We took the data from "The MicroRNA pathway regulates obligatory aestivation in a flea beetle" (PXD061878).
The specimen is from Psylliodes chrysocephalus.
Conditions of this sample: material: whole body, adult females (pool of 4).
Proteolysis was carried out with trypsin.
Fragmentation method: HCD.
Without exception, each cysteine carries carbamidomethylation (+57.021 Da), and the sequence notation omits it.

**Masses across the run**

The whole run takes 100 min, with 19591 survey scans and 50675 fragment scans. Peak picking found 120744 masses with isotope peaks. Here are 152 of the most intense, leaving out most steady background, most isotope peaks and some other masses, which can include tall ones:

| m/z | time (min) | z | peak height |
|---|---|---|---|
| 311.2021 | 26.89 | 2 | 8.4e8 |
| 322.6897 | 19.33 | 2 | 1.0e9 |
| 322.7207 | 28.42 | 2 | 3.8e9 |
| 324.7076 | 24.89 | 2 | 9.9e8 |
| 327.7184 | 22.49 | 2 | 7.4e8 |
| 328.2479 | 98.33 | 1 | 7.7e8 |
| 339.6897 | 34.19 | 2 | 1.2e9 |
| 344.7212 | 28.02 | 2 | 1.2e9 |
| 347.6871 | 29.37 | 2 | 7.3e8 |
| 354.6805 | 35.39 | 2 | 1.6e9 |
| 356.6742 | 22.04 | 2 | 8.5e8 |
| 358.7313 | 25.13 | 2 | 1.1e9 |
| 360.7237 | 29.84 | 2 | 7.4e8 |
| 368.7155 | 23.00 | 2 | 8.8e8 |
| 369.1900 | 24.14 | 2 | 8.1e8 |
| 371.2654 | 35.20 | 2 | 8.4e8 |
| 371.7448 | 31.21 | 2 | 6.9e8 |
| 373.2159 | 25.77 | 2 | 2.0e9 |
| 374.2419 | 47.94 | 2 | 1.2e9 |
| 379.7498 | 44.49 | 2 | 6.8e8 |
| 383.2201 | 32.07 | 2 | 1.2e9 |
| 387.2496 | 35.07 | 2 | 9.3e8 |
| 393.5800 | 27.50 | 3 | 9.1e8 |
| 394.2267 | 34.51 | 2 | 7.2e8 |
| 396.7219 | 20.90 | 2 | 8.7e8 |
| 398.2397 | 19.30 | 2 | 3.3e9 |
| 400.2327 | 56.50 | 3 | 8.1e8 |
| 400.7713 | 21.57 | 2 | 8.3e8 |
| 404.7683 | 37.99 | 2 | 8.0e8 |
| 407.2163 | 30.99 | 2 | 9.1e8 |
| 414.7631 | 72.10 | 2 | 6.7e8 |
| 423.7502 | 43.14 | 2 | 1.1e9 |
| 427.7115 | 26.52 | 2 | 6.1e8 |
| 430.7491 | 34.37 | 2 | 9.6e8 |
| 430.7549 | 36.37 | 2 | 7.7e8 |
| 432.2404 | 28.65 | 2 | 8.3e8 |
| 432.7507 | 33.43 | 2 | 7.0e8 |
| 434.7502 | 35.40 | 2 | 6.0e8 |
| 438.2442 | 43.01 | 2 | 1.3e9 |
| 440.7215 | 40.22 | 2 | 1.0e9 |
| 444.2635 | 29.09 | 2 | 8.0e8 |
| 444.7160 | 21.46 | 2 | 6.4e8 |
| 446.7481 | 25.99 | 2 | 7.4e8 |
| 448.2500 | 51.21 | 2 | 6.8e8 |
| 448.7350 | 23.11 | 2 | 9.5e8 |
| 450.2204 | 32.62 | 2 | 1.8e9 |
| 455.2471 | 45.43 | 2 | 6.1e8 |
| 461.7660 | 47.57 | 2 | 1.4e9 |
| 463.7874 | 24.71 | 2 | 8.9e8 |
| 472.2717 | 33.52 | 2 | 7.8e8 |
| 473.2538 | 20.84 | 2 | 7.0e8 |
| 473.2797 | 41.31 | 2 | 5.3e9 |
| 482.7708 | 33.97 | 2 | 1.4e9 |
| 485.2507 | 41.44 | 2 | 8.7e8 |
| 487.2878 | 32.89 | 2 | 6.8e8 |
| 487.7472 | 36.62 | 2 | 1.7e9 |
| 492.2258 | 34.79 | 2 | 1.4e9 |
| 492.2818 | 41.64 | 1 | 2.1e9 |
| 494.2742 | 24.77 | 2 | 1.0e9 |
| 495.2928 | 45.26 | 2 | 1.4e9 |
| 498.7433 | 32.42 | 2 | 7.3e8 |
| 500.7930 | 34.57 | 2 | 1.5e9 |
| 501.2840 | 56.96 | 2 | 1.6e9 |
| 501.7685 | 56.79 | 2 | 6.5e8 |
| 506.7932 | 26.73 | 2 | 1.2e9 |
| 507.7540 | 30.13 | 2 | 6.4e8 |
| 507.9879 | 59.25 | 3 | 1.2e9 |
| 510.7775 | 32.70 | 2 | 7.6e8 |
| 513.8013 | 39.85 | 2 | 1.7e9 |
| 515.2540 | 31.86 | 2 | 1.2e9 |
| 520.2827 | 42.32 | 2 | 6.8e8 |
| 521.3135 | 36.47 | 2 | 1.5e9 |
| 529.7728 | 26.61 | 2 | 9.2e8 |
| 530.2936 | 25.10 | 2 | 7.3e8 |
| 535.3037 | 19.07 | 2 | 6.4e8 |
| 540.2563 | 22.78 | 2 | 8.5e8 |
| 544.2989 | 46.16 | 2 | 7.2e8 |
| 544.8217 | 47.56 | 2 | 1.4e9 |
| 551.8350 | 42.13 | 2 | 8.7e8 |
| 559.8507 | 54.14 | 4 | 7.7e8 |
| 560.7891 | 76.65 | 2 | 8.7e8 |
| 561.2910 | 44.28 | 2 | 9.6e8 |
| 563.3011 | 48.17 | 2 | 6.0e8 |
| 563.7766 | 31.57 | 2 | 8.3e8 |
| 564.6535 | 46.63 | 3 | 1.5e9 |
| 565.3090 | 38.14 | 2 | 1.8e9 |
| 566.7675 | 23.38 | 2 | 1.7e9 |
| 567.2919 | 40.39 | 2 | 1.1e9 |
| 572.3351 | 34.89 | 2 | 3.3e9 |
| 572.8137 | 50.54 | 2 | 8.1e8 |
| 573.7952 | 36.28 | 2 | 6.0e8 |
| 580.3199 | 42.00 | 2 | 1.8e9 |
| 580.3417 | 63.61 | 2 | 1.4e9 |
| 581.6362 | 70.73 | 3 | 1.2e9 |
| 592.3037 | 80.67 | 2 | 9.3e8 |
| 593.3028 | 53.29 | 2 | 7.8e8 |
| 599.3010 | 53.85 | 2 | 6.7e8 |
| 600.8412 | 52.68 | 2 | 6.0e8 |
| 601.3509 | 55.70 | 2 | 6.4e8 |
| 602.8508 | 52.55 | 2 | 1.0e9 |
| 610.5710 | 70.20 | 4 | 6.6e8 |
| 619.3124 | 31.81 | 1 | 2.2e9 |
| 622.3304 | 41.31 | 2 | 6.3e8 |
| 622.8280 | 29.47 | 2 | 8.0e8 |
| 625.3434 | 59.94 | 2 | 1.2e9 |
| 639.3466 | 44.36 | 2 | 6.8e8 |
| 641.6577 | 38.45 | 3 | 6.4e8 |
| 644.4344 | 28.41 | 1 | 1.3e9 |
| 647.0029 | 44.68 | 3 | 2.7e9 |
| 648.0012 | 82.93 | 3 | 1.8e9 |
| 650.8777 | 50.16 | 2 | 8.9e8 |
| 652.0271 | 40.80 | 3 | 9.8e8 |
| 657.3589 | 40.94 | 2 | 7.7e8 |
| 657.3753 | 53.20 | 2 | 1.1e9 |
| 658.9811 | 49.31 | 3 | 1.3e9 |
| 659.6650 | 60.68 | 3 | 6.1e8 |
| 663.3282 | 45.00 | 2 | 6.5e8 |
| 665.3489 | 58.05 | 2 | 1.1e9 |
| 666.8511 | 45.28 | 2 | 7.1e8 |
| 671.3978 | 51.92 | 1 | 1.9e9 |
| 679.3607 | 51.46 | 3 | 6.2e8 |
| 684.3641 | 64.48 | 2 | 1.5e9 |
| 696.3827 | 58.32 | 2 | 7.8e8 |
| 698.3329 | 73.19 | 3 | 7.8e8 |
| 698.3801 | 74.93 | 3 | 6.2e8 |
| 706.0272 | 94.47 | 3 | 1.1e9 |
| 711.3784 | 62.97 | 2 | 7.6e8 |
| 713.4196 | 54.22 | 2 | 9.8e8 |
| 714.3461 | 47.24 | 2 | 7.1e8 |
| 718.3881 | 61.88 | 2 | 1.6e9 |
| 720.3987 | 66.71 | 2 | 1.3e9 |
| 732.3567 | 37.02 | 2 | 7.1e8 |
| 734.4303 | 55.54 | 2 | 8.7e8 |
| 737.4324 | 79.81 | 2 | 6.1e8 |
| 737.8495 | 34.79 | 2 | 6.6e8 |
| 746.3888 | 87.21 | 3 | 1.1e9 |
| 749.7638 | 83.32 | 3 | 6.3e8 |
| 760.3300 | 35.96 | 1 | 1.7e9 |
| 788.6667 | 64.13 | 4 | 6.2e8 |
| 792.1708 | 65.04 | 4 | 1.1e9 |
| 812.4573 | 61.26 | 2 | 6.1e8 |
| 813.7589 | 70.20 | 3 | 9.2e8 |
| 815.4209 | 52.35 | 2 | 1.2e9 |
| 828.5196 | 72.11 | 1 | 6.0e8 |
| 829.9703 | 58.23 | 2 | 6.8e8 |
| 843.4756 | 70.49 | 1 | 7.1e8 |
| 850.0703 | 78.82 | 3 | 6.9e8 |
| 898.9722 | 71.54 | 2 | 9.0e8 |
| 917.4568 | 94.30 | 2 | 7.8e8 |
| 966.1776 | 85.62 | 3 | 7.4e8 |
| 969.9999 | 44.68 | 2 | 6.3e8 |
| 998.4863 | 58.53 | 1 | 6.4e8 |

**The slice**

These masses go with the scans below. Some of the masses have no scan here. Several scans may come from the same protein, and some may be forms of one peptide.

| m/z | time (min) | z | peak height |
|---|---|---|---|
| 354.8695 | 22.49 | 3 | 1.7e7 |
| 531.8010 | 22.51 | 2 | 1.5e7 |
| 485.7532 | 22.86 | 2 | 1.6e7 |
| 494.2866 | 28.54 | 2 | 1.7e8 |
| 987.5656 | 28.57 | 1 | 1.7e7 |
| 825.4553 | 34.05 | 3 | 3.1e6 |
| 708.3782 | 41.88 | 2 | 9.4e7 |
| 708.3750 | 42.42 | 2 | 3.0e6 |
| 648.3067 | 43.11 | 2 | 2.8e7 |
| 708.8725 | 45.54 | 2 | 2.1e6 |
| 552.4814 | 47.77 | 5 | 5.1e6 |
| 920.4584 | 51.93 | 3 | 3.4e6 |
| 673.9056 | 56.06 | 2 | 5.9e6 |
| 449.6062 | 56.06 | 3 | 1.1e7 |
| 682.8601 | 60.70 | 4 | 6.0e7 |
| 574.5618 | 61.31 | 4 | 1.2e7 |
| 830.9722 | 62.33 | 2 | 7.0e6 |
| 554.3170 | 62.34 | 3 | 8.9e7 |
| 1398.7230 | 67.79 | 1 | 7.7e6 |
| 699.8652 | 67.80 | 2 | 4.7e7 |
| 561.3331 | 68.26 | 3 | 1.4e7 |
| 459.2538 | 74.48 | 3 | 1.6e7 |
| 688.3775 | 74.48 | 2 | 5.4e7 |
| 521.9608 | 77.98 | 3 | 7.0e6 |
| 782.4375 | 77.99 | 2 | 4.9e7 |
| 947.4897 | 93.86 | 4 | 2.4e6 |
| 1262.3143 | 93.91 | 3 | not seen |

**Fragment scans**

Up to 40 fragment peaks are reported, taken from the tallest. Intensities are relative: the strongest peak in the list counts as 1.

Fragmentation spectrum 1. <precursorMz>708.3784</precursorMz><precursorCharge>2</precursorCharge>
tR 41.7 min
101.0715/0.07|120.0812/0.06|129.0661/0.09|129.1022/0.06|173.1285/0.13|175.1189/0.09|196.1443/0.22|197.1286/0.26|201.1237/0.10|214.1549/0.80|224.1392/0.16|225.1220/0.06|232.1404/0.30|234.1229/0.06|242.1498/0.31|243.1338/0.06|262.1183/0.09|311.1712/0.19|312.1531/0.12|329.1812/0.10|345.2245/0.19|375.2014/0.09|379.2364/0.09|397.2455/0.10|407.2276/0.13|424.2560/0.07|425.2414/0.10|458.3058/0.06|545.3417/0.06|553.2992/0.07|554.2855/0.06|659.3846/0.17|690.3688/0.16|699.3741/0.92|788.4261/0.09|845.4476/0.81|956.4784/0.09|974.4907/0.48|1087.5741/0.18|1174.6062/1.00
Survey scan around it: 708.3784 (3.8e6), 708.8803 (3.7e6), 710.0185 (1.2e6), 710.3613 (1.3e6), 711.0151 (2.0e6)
Assignment: QISLEGENSIIGR, 0.99
From: Superoxide dismutase [Cu-Zn] (PSYICH_LOCUS7006, A0A9P0CWJ3)
Explained peaks:
mz,ion
175.1189,y1
232.1404,y2
345.2245,y3
458.3058,y4
545.3417,y5
659.3846,y6
788.4261,y7
845.4476,y8
974.4907,y9
1087.5741,y10
1174.6062,y11
242.1498,b2
329.1812,b3
956.4784,y9-H2O
224.1392,b2-H2O
225.1220,b2-NH3
311.1712,b3-H2O
312.1531,b3-NH3
424.2560,b4-H2O
425.2414,b4-NH3
553.2992,b5-H2O
554.2855,b5-NH3
101.0715,a1
214.1549,a2
699.3741,precursor-H2O²⁺
173.1285,internal-IS-CO
201.1237,internal-IS
243.1338,internal-LE

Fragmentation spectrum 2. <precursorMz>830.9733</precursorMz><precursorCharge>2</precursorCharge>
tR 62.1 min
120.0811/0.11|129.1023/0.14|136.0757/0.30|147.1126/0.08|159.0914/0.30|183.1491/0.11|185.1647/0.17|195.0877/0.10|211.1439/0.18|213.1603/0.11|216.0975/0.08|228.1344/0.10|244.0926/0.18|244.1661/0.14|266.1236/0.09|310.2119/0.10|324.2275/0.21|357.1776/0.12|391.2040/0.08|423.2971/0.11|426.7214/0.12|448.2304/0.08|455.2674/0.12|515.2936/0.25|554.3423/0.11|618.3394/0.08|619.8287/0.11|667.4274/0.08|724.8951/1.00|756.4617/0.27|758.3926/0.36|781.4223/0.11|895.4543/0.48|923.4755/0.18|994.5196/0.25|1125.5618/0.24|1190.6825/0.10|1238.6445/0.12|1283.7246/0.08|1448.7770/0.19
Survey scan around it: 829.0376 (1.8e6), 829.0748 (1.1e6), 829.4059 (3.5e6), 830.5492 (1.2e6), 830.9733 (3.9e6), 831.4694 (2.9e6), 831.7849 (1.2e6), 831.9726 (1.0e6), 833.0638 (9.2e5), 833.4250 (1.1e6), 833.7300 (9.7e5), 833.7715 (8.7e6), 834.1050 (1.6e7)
Assignment: VLPLLMVHGWPGSVR, 0.99
From: Epoxide hydrolase (PSYICH_LOCUS5560, A0A9P0GB51)
Explained peaks:
mz,ion
515.2936,y5
758.3926,y7
895.4543,y8
448.2304,y8²⁺
994.5196,y9
1125.5618,y10
1238.6445,y11
619.8287,y11²⁺
1448.7770,y13
724.8951,y13²⁺
213.1603,b2
310.2119,b3
423.2971,b4
667.4274,b6
185.1647,a2
183.1491,internal-LP-CO
195.0877,internal-HG
211.1439,internal-LP
324.2275,internal-LPL
455.2674,internal-PLLM
159.0914,imm. W

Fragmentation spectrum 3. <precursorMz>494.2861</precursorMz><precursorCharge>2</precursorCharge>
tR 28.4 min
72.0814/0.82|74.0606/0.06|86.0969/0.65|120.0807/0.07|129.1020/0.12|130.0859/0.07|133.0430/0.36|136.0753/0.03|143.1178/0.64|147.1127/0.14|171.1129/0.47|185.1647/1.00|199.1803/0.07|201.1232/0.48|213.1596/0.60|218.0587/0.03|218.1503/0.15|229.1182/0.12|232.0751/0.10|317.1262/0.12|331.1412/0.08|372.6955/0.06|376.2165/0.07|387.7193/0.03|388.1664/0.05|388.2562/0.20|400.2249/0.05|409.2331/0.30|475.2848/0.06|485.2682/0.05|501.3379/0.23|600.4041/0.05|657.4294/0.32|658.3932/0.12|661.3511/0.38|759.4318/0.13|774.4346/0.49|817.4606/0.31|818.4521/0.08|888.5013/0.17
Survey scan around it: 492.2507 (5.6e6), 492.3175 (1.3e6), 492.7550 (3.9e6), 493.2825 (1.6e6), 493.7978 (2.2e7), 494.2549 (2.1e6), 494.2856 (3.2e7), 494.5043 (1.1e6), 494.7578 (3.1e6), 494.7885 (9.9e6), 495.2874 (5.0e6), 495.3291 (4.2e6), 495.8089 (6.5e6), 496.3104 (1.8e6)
Assignment: VACGVIGLAK, 0.99
From: Superoxide dismutase [Cu-Zn] (PSYICH_LOCUS7006, A0A9P0CWJ3)
Explained peaks:
mz,ion
147.1127,y1
218.1503,y2
388.2562,y4
501.3379,y5
600.4041,y6
657.4294,y7
817.4606,y8
409.2331,y8²⁺
888.5013,y9
171.1129,b2
331.1412,b3
388.1664,b4
129.1020,y1-H2O
130.0859,y1-NH3
201.1232,y2-NH3
143.1178,a2
218.0587,internal-CG
232.0751,internal-AC
317.1262,internal-CGV
72.0814,imm. V
86.0969,imm. L/I
133.0430,imm. C(cam)
Apparently also in the isolation window: VLLGEVSAAK (2+), giving b2 213.1596, y4 376.2165, y5 475.2848, y7 661.3511, y8 774.4346

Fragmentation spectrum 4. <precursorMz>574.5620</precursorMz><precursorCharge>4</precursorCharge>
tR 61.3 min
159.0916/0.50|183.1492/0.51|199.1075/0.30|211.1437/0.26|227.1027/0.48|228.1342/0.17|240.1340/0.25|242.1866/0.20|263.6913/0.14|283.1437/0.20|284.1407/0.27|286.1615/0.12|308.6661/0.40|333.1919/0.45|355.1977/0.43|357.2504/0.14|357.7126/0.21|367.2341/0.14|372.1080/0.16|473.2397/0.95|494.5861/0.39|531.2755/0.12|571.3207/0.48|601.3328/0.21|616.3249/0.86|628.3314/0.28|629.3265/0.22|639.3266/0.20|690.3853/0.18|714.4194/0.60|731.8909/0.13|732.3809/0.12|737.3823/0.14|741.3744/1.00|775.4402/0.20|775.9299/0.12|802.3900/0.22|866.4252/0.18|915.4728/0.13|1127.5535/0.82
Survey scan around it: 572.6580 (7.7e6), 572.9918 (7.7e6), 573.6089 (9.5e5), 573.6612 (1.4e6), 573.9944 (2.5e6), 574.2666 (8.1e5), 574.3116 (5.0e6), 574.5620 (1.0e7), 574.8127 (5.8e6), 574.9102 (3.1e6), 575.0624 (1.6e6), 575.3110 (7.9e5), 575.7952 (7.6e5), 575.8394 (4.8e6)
Assignment: IKPIFDVPEKPDLGEPWWK at M+1, 0.99
From: Epoxide hydrolase (PSYICH_LOCUS5560, A0A9P0GB51)
Explained peaks:
mz,ion
333.1919,y2
616.3249,y4
308.6661,y4²⁺
802.3900,y6
915.4728,y7
1127.5535,y9
628.3314,y10²⁺
741.3744,y12²⁺
494.5861,y12³⁺
242.1866,b2
714.4194,b6
357.7126,b6²⁺
690.3853,b12²⁺
775.4402,b14²⁺
183.1492,internal-PI-CO
199.1075,internal-PE-CO
211.1437,internal-PI
227.1027,internal-PE
284.1407,internal-PW
355.1977,internal-PEK
473.2397,internal-PIFD
159.0916,imm. W

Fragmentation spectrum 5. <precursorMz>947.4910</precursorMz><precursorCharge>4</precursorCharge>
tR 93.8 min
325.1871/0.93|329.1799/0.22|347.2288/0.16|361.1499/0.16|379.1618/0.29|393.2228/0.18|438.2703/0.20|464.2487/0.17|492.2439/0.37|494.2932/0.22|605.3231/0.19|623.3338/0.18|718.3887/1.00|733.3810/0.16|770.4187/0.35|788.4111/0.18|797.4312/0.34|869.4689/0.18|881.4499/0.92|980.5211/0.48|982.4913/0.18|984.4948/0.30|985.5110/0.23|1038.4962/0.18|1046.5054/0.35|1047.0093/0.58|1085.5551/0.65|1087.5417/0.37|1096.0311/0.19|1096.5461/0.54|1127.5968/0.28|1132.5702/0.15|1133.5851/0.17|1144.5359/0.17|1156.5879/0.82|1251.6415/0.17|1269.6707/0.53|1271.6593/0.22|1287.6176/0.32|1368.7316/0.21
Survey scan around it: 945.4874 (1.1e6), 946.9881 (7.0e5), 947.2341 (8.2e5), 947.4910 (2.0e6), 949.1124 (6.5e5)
Assignment: YTNLLQSNILDGGHFAAFEVPQVLATDVFEFVTK at M+3, 0.90
From: Epoxide hydrolase (PSYICH_LOCUS5560, A0A9P0GB51)
Explained peaks:
mz,ion
347.2288,y3
494.2932,y4
623.3338,y5
770.4187,y6
869.4689,y7
984.4948,y8
1085.5551,y9
1156.5879,y10
1269.6707,y11
1368.7316,y12
797.4312,y14²⁺
379.1618,b3
492.2439,b4
605.3231,b5
733.3810,b6
1046.5054,b19²⁺
1096.0311,b20²⁺
1251.6415,y11-H2O
788.4111,y14-H2O²⁺
361.1499,b3-H2O
1087.5417,b20-NH3²⁺
464.2487,a4
325.1871,internal-VPQ
329.1799,internal-TNL
438.2703,internal-PQVL
1047.0093,b19²⁺ isotope

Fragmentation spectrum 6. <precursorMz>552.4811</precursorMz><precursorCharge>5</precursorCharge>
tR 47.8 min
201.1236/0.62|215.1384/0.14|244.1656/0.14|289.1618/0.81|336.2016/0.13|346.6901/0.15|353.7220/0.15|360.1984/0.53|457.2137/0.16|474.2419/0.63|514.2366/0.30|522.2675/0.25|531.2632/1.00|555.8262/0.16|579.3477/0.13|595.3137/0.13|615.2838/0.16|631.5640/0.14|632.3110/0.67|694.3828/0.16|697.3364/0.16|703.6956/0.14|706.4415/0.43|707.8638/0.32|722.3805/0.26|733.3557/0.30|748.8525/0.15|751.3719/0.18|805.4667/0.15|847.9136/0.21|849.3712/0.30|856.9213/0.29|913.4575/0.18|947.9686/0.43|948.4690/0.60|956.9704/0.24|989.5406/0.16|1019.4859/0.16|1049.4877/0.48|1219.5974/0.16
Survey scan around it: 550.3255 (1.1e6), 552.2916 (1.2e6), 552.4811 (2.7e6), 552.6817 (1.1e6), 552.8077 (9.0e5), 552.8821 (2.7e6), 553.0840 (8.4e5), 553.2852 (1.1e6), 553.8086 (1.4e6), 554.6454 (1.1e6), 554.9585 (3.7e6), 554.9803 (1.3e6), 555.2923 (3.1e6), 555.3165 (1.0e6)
Assignment: TVVVHADPDDLGLGGHELSLTTGNAGGR, 0.90
From: Superoxide dismutase [Cu-Zn] (PSYICH_LOCUS7006, A0A9P0CWJ3)
Explained peaks:
mz,ion
289.1618,y3
360.1984,y4
474.2419,y5
531.2632,y6
632.3110,y7
733.3557,y8
201.1236,b2
722.3805,b7
1049.4877,b10
1219.5974,b12
856.9213,b17²⁺
913.4575,b18²⁺
956.9704,b19²⁺
457.2137,y5-NH3
514.2366,y6-NH3
615.2838,y7-NH3
847.9136,b17-H2O²⁺
947.9686,b19-H2O²⁺
215.1384,internal-LT
336.2016,internal-VVH
948.4690,b19-H2O²⁺ isotope

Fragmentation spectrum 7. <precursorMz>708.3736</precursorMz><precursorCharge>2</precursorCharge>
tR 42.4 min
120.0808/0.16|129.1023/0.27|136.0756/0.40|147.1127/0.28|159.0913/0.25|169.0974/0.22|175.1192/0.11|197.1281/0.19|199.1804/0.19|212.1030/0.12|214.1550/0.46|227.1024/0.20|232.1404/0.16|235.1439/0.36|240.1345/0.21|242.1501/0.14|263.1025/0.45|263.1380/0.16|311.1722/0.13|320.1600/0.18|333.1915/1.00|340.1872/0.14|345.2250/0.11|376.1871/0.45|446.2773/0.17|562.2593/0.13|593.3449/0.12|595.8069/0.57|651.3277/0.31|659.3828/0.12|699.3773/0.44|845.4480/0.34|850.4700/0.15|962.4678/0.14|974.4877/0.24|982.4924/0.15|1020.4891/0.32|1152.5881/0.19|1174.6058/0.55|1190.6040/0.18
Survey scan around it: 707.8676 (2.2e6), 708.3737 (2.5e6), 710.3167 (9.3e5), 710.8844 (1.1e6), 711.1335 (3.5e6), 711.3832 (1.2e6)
Same precursor as scan 1. Shared peaks include scan 1's b2, y1, y2, y3, y6, y8, y9 and y11.
Assignment: QISLEGENSIIGR, 0.90
From: Superoxide dismutase [Cu-Zn] (PSYICH_LOCUS7006, A0A9P0CWJ3)
Explained peaks:
mz,ion
175.1192,y1
232.1404,y2
345.2250,y3
659.3828,y6
845.4480,y8
974.4877,y9
1174.6058,y11
242.1501,b2
311.1722,b3-H2O
214.1550,a2
699.3773,precursor-H2O²⁺

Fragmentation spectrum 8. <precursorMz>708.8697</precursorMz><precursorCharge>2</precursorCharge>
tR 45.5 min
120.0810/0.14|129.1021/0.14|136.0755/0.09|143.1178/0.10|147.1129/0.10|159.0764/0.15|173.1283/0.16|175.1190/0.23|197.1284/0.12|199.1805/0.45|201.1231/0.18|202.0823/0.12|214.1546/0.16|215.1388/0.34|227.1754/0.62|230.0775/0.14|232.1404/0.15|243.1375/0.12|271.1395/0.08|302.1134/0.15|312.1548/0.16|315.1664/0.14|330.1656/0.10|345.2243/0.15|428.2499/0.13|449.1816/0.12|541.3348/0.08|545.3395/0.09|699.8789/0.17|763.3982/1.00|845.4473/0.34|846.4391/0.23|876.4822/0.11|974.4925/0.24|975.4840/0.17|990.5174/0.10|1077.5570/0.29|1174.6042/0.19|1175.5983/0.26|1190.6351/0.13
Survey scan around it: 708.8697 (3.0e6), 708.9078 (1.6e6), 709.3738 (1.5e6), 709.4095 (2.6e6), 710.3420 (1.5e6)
Relative to scan 1, the neutral mass is about 0.98 Da heavier. Shared peaks include scan 1's y1, y2, y3, y5, y8, y9 and y11. Moved by the same mass: scan 1's b3 to 330.1656.
Assignment: Q(deam)ISLEGENSIIGR, 0.98
From: Superoxide dismutase [Cu-Zn] (PSYICH_LOCUS7006, A0A9P0CWJ3)
Explained peaks:
mz,ion
175.1190,y1
232.1404,y2
345.2243,y3
545.3395,y5
845.4473,y8
974.4925,y9
1174.6042,y11
330.1656,b3
312.1548,b3-H2O
215.1388,a2
315.1664,internal-NSI
428.2499,internal-NSII
1175.5983,y11 isotope

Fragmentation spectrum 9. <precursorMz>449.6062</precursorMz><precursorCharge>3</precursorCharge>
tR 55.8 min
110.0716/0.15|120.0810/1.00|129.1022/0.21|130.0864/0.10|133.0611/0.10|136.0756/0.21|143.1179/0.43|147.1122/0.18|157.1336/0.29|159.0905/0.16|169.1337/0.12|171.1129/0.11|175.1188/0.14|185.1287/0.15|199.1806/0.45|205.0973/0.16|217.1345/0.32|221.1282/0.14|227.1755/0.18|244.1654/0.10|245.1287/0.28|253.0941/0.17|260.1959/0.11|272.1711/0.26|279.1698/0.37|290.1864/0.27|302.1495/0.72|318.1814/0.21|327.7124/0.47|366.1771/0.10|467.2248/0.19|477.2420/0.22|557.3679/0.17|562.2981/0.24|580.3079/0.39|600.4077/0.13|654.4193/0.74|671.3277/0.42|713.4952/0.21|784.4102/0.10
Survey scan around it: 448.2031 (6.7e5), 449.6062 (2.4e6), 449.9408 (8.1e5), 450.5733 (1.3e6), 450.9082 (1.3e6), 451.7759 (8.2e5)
Assignment: HDLTLIPPSLLK, 0.99
From: Epoxide hydrolase (PSYICH_LOCUS5560, A0A9P0GB51)
Explained peaks:
mz,ion
147.1122,y1
260.1959,y2
557.3679,y5
654.4193,y6
327.7124,y6²⁺
253.0941,b2
366.1771,b3
467.2248,b4
580.3079,b5
129.1022,y1-H2O
130.0864,y1-NH3
562.2981,b5-H2O
110.0716,imm. H

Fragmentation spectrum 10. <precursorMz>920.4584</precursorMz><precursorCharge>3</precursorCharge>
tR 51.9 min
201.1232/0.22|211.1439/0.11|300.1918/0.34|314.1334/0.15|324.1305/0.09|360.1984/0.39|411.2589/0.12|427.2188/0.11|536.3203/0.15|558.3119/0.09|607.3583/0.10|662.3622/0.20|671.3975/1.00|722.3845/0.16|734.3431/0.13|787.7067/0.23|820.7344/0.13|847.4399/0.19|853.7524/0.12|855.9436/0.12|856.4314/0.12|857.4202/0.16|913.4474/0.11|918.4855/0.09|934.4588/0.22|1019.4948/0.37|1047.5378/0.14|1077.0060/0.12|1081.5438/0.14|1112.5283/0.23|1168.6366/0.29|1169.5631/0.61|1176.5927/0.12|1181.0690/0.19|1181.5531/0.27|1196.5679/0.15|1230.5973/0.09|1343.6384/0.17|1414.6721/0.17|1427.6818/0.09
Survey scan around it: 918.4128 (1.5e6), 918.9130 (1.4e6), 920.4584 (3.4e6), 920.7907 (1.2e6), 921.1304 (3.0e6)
Compared with scan 6, this peptide measures about 0.98 Da heavier. Recurring here: scan 6's b2, b7, b18²⁺ and y4. Moved by the same mass: that scan's y8 to 734.3431.
Assignment: TVVVHADPDDLGLGGHELSLTTGN(deam)AGGR, 0.98
From: Superoxide dismutase [Cu-Zn] (PSYICH_LOCUS7006, A0A9P0CWJ3)
Explained peaks:
mz,ion
360.1984,y4
734.3431,y8
847.4399,y9
1047.5378,y11
1176.5927,y12
1427.6818,y15
855.9436,y18²⁺
1019.4948,y21²⁺
1077.0060,y22²⁺
1112.5283,y23²⁺
1181.0690,y24²⁺
1230.5973,y25²⁺
820.7344,y25³⁺
853.7524,y26³⁺
201.1232,b2
300.1918,b3
536.3203,b5
607.3583,b6
722.3845,b7
934.4588,b9
913.4474,b18²⁺
324.1305,internal-HAD

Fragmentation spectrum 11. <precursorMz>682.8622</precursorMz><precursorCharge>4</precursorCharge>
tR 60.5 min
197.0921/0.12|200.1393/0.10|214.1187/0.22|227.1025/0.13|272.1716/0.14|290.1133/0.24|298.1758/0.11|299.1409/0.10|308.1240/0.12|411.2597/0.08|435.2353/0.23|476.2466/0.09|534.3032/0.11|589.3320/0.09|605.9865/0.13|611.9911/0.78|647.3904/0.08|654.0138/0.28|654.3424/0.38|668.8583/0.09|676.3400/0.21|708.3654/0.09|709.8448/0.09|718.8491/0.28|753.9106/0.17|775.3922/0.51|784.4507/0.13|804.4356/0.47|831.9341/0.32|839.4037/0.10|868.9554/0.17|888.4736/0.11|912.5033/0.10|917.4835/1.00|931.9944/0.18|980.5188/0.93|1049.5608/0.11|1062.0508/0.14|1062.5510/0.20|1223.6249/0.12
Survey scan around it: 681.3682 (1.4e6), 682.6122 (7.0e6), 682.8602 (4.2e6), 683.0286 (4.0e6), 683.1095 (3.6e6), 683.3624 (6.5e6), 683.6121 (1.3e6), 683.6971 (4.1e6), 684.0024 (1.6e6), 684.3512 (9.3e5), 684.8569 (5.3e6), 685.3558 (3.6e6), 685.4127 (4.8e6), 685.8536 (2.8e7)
Assignment: LALGSYYPSLIIEEEHQHLVYPR at M+1, 0.99
From: Epoxide hydrolase (PSYICH_LOCUS5560, A0A9P0GB51)
Explained peaks:
mz,ion
272.1716,y2
435.2353,y3
534.3032,y4
647.3904,y5
784.4507,y6
912.5033,y7
1049.5608,y8
718.8491,y11²⁺
775.3922,y12²⁺
831.9341,y13²⁺
888.4736,y14²⁺
931.9944,y15²⁺
980.5188,y16²⁺
654.0138,y16³⁺
1062.0508,y17²⁺
708.3654,y17³⁺
654.3424,y22⁴⁺
709.8448,y11-H2O²⁺
290.1133,internal-GSY-H2O
298.1758,internal-PSL
308.1240,internal-GSY
411.2597,internal-PSLI
1062.5510,y17²⁺ isotope

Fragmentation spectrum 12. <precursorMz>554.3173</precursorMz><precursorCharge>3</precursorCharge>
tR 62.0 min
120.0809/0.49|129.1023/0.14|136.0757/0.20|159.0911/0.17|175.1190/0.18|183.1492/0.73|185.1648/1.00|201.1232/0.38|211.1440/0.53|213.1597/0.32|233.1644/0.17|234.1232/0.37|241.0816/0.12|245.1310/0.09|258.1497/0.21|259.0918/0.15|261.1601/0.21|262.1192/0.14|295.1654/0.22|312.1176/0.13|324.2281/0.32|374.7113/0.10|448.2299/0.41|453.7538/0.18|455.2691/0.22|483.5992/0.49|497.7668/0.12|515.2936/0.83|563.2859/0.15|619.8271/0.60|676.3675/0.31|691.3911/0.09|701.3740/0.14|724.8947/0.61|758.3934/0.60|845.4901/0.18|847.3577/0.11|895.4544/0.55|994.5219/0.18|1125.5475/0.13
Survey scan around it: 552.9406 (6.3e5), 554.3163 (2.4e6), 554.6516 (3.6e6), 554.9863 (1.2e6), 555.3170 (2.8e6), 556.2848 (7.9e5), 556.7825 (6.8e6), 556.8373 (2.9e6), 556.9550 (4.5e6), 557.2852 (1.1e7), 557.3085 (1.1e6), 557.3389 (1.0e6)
Same neutral mass as scan 2, at another charge and at about the same time. The peaks in common include that scan's b2, y5, y7, y8, y8²⁺, y9, y11²⁺ and y13²⁺.
Assignment: VLPLLMVHGWPGSVR, 0.99
From: Epoxide hydrolase (PSYICH_LOCUS5560, A0A9P0GB51)
Explained peaks:
mz,ion
175.1190,y1
515.2936,y5
258.1497,y5²⁺
701.3740,y6
758.3934,y7
895.4544,y8
448.2299,y8²⁺
994.5219,y9
497.7668,y9²⁺
563.2859,y10²⁺
619.8271,y11²⁺
676.3675,y12²⁺
724.8947,y13²⁺
483.5992,y13³⁺
213.1597,b2
185.1648,a2
183.1492,internal-LP-CO
211.1440,internal-LP
245.1310,internal-LM
324.2281,internal-LPL
455.2691,internal-PLLM
691.3911,internal-PLLMVH
159.0911,imm. W

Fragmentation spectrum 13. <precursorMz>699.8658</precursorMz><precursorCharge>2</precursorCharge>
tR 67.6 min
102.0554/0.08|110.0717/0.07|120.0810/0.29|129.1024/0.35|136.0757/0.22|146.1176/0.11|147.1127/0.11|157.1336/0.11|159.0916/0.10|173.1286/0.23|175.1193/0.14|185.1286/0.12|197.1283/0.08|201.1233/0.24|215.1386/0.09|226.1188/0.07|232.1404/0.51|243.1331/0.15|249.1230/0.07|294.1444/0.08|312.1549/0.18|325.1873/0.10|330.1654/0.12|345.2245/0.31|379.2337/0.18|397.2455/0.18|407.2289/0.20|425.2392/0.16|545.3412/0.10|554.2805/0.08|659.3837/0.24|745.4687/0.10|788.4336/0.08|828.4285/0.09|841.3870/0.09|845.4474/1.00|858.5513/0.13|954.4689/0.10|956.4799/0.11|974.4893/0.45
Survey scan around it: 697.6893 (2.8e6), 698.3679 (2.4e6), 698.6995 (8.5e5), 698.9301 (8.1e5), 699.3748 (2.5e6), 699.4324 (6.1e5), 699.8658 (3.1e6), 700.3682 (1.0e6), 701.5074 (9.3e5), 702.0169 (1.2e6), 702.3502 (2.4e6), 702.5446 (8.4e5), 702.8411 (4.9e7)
Relative to scan 7, this peptide measures about 17.02 Da lighter. The peaks in common include that scan's y1, y2, y3, y6, y8 and y9.
Assignment: (pyro)-QISLEGENSIIGR, 0.99
From: Superoxide dismutase [Cu-Zn] (PSYICH_LOCUS7006, A0A9P0CWJ3)
Explained peaks:
mz,ion
175.1193,y1
232.1404,y2
345.2245,y3
545.3412,y5
659.3837,y6
788.4336,y7
845.4474,y8
974.4893,y9
312.1549,b3
425.2392,b4
554.2805,b5
828.4285,y8-NH3
956.4799,y9-H2O
294.1444,b3-H2O
407.2289,b4-H2O
197.1283,a2
397.2455,a4
173.1286,internal-IS-CO
201.1233,internal-IS
215.1386,internal-LE-CO
243.1331,internal-LE
330.1654,internal-SLE
102.0554,imm. E

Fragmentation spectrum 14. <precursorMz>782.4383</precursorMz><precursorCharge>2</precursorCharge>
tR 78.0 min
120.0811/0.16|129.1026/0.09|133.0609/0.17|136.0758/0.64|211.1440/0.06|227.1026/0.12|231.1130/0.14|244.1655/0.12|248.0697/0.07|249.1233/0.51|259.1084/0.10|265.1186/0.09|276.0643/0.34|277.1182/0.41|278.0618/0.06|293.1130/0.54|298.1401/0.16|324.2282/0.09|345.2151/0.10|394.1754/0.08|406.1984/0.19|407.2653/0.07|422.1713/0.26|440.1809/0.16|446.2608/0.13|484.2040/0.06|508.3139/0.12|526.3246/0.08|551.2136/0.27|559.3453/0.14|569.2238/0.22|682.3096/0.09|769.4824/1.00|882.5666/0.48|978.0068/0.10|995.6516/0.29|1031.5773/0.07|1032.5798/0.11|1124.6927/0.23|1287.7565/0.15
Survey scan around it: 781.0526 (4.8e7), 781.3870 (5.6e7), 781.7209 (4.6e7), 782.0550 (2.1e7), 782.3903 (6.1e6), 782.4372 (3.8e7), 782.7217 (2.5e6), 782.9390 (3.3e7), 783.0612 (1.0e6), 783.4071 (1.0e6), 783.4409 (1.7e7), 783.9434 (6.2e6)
Assignment: EFYEIIPILTTPK, 0.99
From: Epoxide hydrolase (PSYICH_LOCUS5560, A0A9P0GB51)
Explained peaks:
mz,ion
244.1655,y2
345.2151,y3
446.2608,y4
559.3453,y5
769.4824,y7
882.5666,y8
995.6516,y9
1124.6927,y10
1287.7565,y11
277.1182,b2
440.1809,b3
569.2238,b4
682.3096,b5
129.1026,y1-H2O
259.1084,b2-H2O
422.1713,b3-H2O
551.2136,b4-H2O
249.1233,a2
211.1440,internal-IP
265.1186,internal-YE-CO
293.1130,internal-YE
324.2282,internal-IIP
406.1984,internal-YEI
526.3246,internal-PILTT
120.0811,imm. F
136.0758,imm. Y

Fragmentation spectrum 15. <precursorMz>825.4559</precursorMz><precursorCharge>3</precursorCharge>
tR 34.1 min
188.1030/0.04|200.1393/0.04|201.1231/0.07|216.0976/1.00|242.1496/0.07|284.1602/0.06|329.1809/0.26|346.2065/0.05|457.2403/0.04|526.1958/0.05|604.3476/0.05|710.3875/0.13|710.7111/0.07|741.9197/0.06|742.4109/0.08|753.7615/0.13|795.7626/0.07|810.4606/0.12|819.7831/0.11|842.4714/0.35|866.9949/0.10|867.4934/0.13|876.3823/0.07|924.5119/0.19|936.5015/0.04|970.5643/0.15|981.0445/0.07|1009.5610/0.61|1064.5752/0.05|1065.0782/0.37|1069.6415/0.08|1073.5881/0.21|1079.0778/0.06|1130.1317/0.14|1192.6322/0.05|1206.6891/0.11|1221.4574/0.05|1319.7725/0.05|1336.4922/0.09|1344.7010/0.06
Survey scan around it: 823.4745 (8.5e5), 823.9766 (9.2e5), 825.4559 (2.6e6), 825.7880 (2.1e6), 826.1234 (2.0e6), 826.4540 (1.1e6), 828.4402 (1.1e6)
Assignment: TNIQGLDIHYIHVKPAQTQGIK, 0.99
From: Epoxide hydrolase (PSYICH_LOCUS5560, A0A9P0GB51)
Explained peaks:
mz,ion
842.4714,y8
970.5643,y9
1069.6415,y10
1206.6891,y11
1319.7725,y12
741.9197,y13²⁺
810.4606,y14²⁺
866.9949,y15²⁺
924.5119,y16²⁺
981.0445,y17²⁺
1009.5610,y18²⁺
1073.5881,y19²⁺
1130.1317,y20²⁺
753.7615,y20³⁺
216.0976,b2
329.1809,b3
457.2403,b4
1064.5752,y19-H2O²⁺
1065.0782,y19-NH3²⁺
188.1030,a2
819.7831,precursor-NH3³⁺
242.1496,internal-IQ
867.4934,y15²⁺ isotope

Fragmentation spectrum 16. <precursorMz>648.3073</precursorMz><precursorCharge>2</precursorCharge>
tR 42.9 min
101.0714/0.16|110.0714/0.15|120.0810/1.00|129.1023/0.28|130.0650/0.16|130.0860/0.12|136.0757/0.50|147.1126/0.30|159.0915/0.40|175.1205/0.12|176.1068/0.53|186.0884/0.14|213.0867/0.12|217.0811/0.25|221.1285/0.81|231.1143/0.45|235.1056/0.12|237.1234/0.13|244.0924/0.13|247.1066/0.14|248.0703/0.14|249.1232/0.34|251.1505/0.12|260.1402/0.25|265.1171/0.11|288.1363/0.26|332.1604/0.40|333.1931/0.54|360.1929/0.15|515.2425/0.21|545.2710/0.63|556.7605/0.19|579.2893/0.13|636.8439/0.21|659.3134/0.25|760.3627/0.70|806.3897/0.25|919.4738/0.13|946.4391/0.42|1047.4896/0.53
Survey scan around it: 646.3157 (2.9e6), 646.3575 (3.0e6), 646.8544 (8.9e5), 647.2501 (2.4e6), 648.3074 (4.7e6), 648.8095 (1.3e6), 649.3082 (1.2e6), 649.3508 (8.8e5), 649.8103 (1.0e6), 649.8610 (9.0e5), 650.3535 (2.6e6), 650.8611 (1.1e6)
Assignment: FTTWTNPDWK, 0.99
From: Epoxide hydrolase (PSYICH_LOCUS5560, A0A9P0GB51)
Explained peaks:
mz,ion
147.1126,y1
333.1931,y2
545.2710,y4
659.3134,y5
760.3627,y6
946.4391,y7
1047.4896,y8
249.1232,b2
129.1023,y1-H2O
130.0860,y1-NH3
515.2425,y8-H2O²⁺
231.1143,b2-H2O
332.1604,b3-H2O
221.1285,a2
213.0867,internal-PD
260.1402,internal-TW-CO
288.1363,internal-TW
120.0810,imm. F
159.0915,imm. W

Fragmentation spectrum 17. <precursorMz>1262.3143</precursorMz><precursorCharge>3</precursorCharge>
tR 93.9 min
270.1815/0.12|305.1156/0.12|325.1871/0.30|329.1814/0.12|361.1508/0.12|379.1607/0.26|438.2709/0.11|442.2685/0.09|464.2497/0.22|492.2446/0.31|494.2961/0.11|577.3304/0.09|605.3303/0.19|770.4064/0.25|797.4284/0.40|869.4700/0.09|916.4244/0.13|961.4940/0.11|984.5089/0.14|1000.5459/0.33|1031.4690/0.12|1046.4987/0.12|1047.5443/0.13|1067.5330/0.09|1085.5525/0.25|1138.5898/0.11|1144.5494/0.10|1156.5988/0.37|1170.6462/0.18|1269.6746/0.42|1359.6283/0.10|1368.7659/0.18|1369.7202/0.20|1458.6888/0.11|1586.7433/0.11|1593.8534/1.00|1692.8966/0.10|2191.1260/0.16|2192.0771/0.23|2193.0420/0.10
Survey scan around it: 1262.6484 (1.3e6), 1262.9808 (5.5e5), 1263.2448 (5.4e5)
Assignment: YTNLLQSNILDGGHFAAFEVPQVLATDVFEFVTK at M+1, 0.90
From: Epoxide hydrolase (PSYICH_LOCUS5560, A0A9P0GB51)
Explained peaks:
mz,ion
494.2961,y4
770.4064,y6
869.4700,y7
984.5089,y8
1085.5525,y9
1156.5988,y10
1269.6746,y11
1593.8534,y14
797.4284,y14²⁺
1692.8966,y15
379.1607,b3
492.2446,b4
605.3303,b5
1047.5443,b9
1046.4987,b19²⁺
1144.5494,b21²⁺
1067.5330,y9-H2O
1138.5898,y10-H2O
361.1508,b3-H2O
464.2497,a4
577.3304,a5
325.1871,internal-VPQ
329.1814,internal-TNL
438.2709,internal-PQVL
442.2685,internal-TNLL

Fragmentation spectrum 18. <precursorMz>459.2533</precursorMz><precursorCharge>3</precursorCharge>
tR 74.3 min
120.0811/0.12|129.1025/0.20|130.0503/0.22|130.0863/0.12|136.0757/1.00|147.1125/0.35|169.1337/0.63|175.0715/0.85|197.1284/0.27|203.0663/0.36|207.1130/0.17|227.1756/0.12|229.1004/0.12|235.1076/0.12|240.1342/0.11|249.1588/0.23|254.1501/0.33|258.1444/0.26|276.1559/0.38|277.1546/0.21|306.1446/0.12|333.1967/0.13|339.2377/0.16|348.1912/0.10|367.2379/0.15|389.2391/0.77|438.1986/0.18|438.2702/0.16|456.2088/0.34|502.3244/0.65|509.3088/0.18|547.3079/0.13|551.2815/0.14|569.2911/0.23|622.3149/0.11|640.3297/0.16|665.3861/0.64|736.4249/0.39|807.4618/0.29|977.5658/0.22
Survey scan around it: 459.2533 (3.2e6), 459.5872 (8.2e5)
Assignment: DSPVGLAAYILEK, 0.99
From: Epoxide hydrolase (PSYICH_LOCUS5560, A0A9P0GB51)
Explained peaks:
mz,ion
147.1125,y1
276.1559,y2
389.2391,y3
502.3244,y4
665.3861,y5
333.1967,y5²⁺
736.4249,y6
807.4618,y7
977.5658,y9
203.0663,b2
456.2088,b5
569.2911,b6
640.3297,b7
129.1025,y1-H2O
130.0863,y1-NH3
258.1444,y2-H2O
438.1986,b5-H2O
551.2815,b6-H2O
622.3149,b7-H2O
175.0715,a2
169.1337,internal-PV-CO
197.1284,internal-PV
207.1130,internal-AY-CO
227.1756,internal-IL
235.1076,internal-AY
249.1588,internal-YI-CO
254.1501,internal-PVG
277.1546,internal-YI
306.1446,internal-AAY
348.1912,internal-AYI
438.2702,internal-PVGLA
509.3088,internal-PVGLAA
136.0757,imm. Y

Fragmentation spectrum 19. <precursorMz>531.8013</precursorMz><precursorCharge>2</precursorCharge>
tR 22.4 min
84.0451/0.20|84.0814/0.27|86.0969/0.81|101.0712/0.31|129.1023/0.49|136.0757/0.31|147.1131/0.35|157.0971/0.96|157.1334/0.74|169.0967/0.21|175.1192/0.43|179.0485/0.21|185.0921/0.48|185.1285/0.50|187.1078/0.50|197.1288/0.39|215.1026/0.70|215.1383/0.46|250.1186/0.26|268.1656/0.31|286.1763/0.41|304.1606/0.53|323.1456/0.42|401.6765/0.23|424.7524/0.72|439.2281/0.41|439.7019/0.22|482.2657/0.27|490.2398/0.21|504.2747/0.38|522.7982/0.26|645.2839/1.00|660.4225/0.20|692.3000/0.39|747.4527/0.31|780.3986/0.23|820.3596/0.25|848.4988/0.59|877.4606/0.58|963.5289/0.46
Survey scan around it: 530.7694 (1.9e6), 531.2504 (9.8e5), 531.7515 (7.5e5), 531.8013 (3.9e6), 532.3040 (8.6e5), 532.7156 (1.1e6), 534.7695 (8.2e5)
Assignment: VDTSIRPFK, 0.99
From: Epoxide hydrolase (PSYICH_LOCUS5560, A0A9P0GB51)
Explained peaks:
mz,ion
147.1131,y1
660.4225,y5
747.4527,y6
848.4988,y7
424.7524,y7²⁺
963.5289,y8
482.2657,y8²⁺
215.1026,b2
129.1023,y1-H2O
187.1078,a2
522.7982,precursor-H2O²⁺
84.0814,imm. K-NH3
86.0969,imm. L/I

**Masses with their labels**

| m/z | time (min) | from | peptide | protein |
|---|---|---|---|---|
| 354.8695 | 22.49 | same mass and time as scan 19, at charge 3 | VDTSIRPFK | Epoxide hydrolase (A0A9P0GB51) |
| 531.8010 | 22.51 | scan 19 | VDTSIRPFK | Epoxide hydrolase (A0A9P0GB51) |
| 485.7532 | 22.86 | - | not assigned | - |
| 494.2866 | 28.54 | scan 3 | VACGVIGLAK | Superoxide dismutase [Cu-Zn] (A0A9P0CWJ3) |
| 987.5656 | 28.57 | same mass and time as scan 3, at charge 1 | VACGVIGLAK | Superoxide dismutase [Cu-Zn] (A0A9P0CWJ3) |
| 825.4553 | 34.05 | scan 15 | TNIQGLDIHYIHVKPAQTQGIK | Epoxide hydrolase (A0A9P0GB51) |
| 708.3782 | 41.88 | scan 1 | QISLEGENSIIGR | Superoxide dismutase [Cu-Zn] (A0A9P0CWJ3) |
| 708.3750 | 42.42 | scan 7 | QISLEGENSIIGR | Superoxide dismutase [Cu-Zn] (A0A9P0CWJ3) |
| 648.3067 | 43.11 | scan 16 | FTTWTNPDWK | Epoxide hydrolase (A0A9P0GB51) |
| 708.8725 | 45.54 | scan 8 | Q(deam)ISLEGENSIIGR | Superoxide dismutase [Cu-Zn] (A0A9P0CWJ3) |
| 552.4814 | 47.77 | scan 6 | TVVVHADPDDLGLGGHELSLTTGNAGGR | Superoxide dismutase [Cu-Zn] (A0A9P0CWJ3) |
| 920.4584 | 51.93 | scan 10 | TVVVHADPDDLGLGGHELSLTTGN(deam)AGGR | Superoxide dismutase [Cu-Zn] (A0A9P0CWJ3) |
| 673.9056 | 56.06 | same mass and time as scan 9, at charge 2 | HDLTLIPPSLLK | Epoxide hydrolase (A0A9P0GB51) |
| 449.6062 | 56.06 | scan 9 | HDLTLIPPSLLK | Epoxide hydrolase (A0A9P0GB51) |
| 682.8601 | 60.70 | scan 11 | LALGSYYPSLIIEEEHQHLVYPR at M+1 | Epoxide hydrolase (A0A9P0GB51) |
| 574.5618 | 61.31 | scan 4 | IKPIFDVPEKPDLGEPWWK at M+1 | Epoxide hydrolase (A0A9P0GB51) |
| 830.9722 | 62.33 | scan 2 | VLPLLMVHGWPGSVR | Epoxide hydrolase (A0A9P0GB51) |
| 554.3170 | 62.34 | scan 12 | VLPLLMVHGWPGSVR | Epoxide hydrolase (A0A9P0GB51) |
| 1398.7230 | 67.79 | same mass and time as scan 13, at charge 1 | (pyro)-QISLEGENSIIGR | Superoxide dismutase [Cu-Zn] (A0A9P0CWJ3) |
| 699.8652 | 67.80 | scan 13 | (pyro)-QISLEGENSIIGR | Superoxide dismutase [Cu-Zn] (A0A9P0CWJ3) |
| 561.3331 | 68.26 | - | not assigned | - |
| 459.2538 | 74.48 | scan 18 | DSPVGLAAYILEK | Epoxide hydrolase (A0A9P0GB51) |
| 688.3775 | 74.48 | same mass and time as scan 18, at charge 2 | DSPVGLAAYILEK | Epoxide hydrolase (A0A9P0GB51) |
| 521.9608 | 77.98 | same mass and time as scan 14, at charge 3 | EFYEIIPILTTPK | Epoxide hydrolase (A0A9P0GB51) |
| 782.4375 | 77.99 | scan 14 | EFYEIIPILTTPK | Epoxide hydrolase (A0A9P0GB51) |
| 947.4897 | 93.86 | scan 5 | YTNLLQSNILDGGHFAAFEVPQVLATDVFEFVTK at M+3 | Epoxide hydrolase (A0A9P0GB51) |
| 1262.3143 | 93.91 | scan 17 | YTNLLQSNILDGGHFAAFEVPQVLATDVFEFVTK at M+1 | Epoxide hydrolase (A0A9P0GB51) |

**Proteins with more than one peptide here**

- Scans 1, 3, 6, 7, 8, 10 and 13: 3 peptides of Superoxide dismutase [Cu-Zn] (PSYICH_LOCUS7006, A0A9P0CWJ3). These scans cover residues 103-153 of its 154 residues.
- Scans 2, 4, 5, 9, 11, 12, 14, 15, 16, 17, 18 and 19: 10 peptides of Epoxide hydrolase (PSYICH_LOCUS5560, A0A9P0GB51). These scans cover residues 23-41, 48-56, 123-172, 263-285, 315-337, 402-413 and 416-449 of its 463 residues.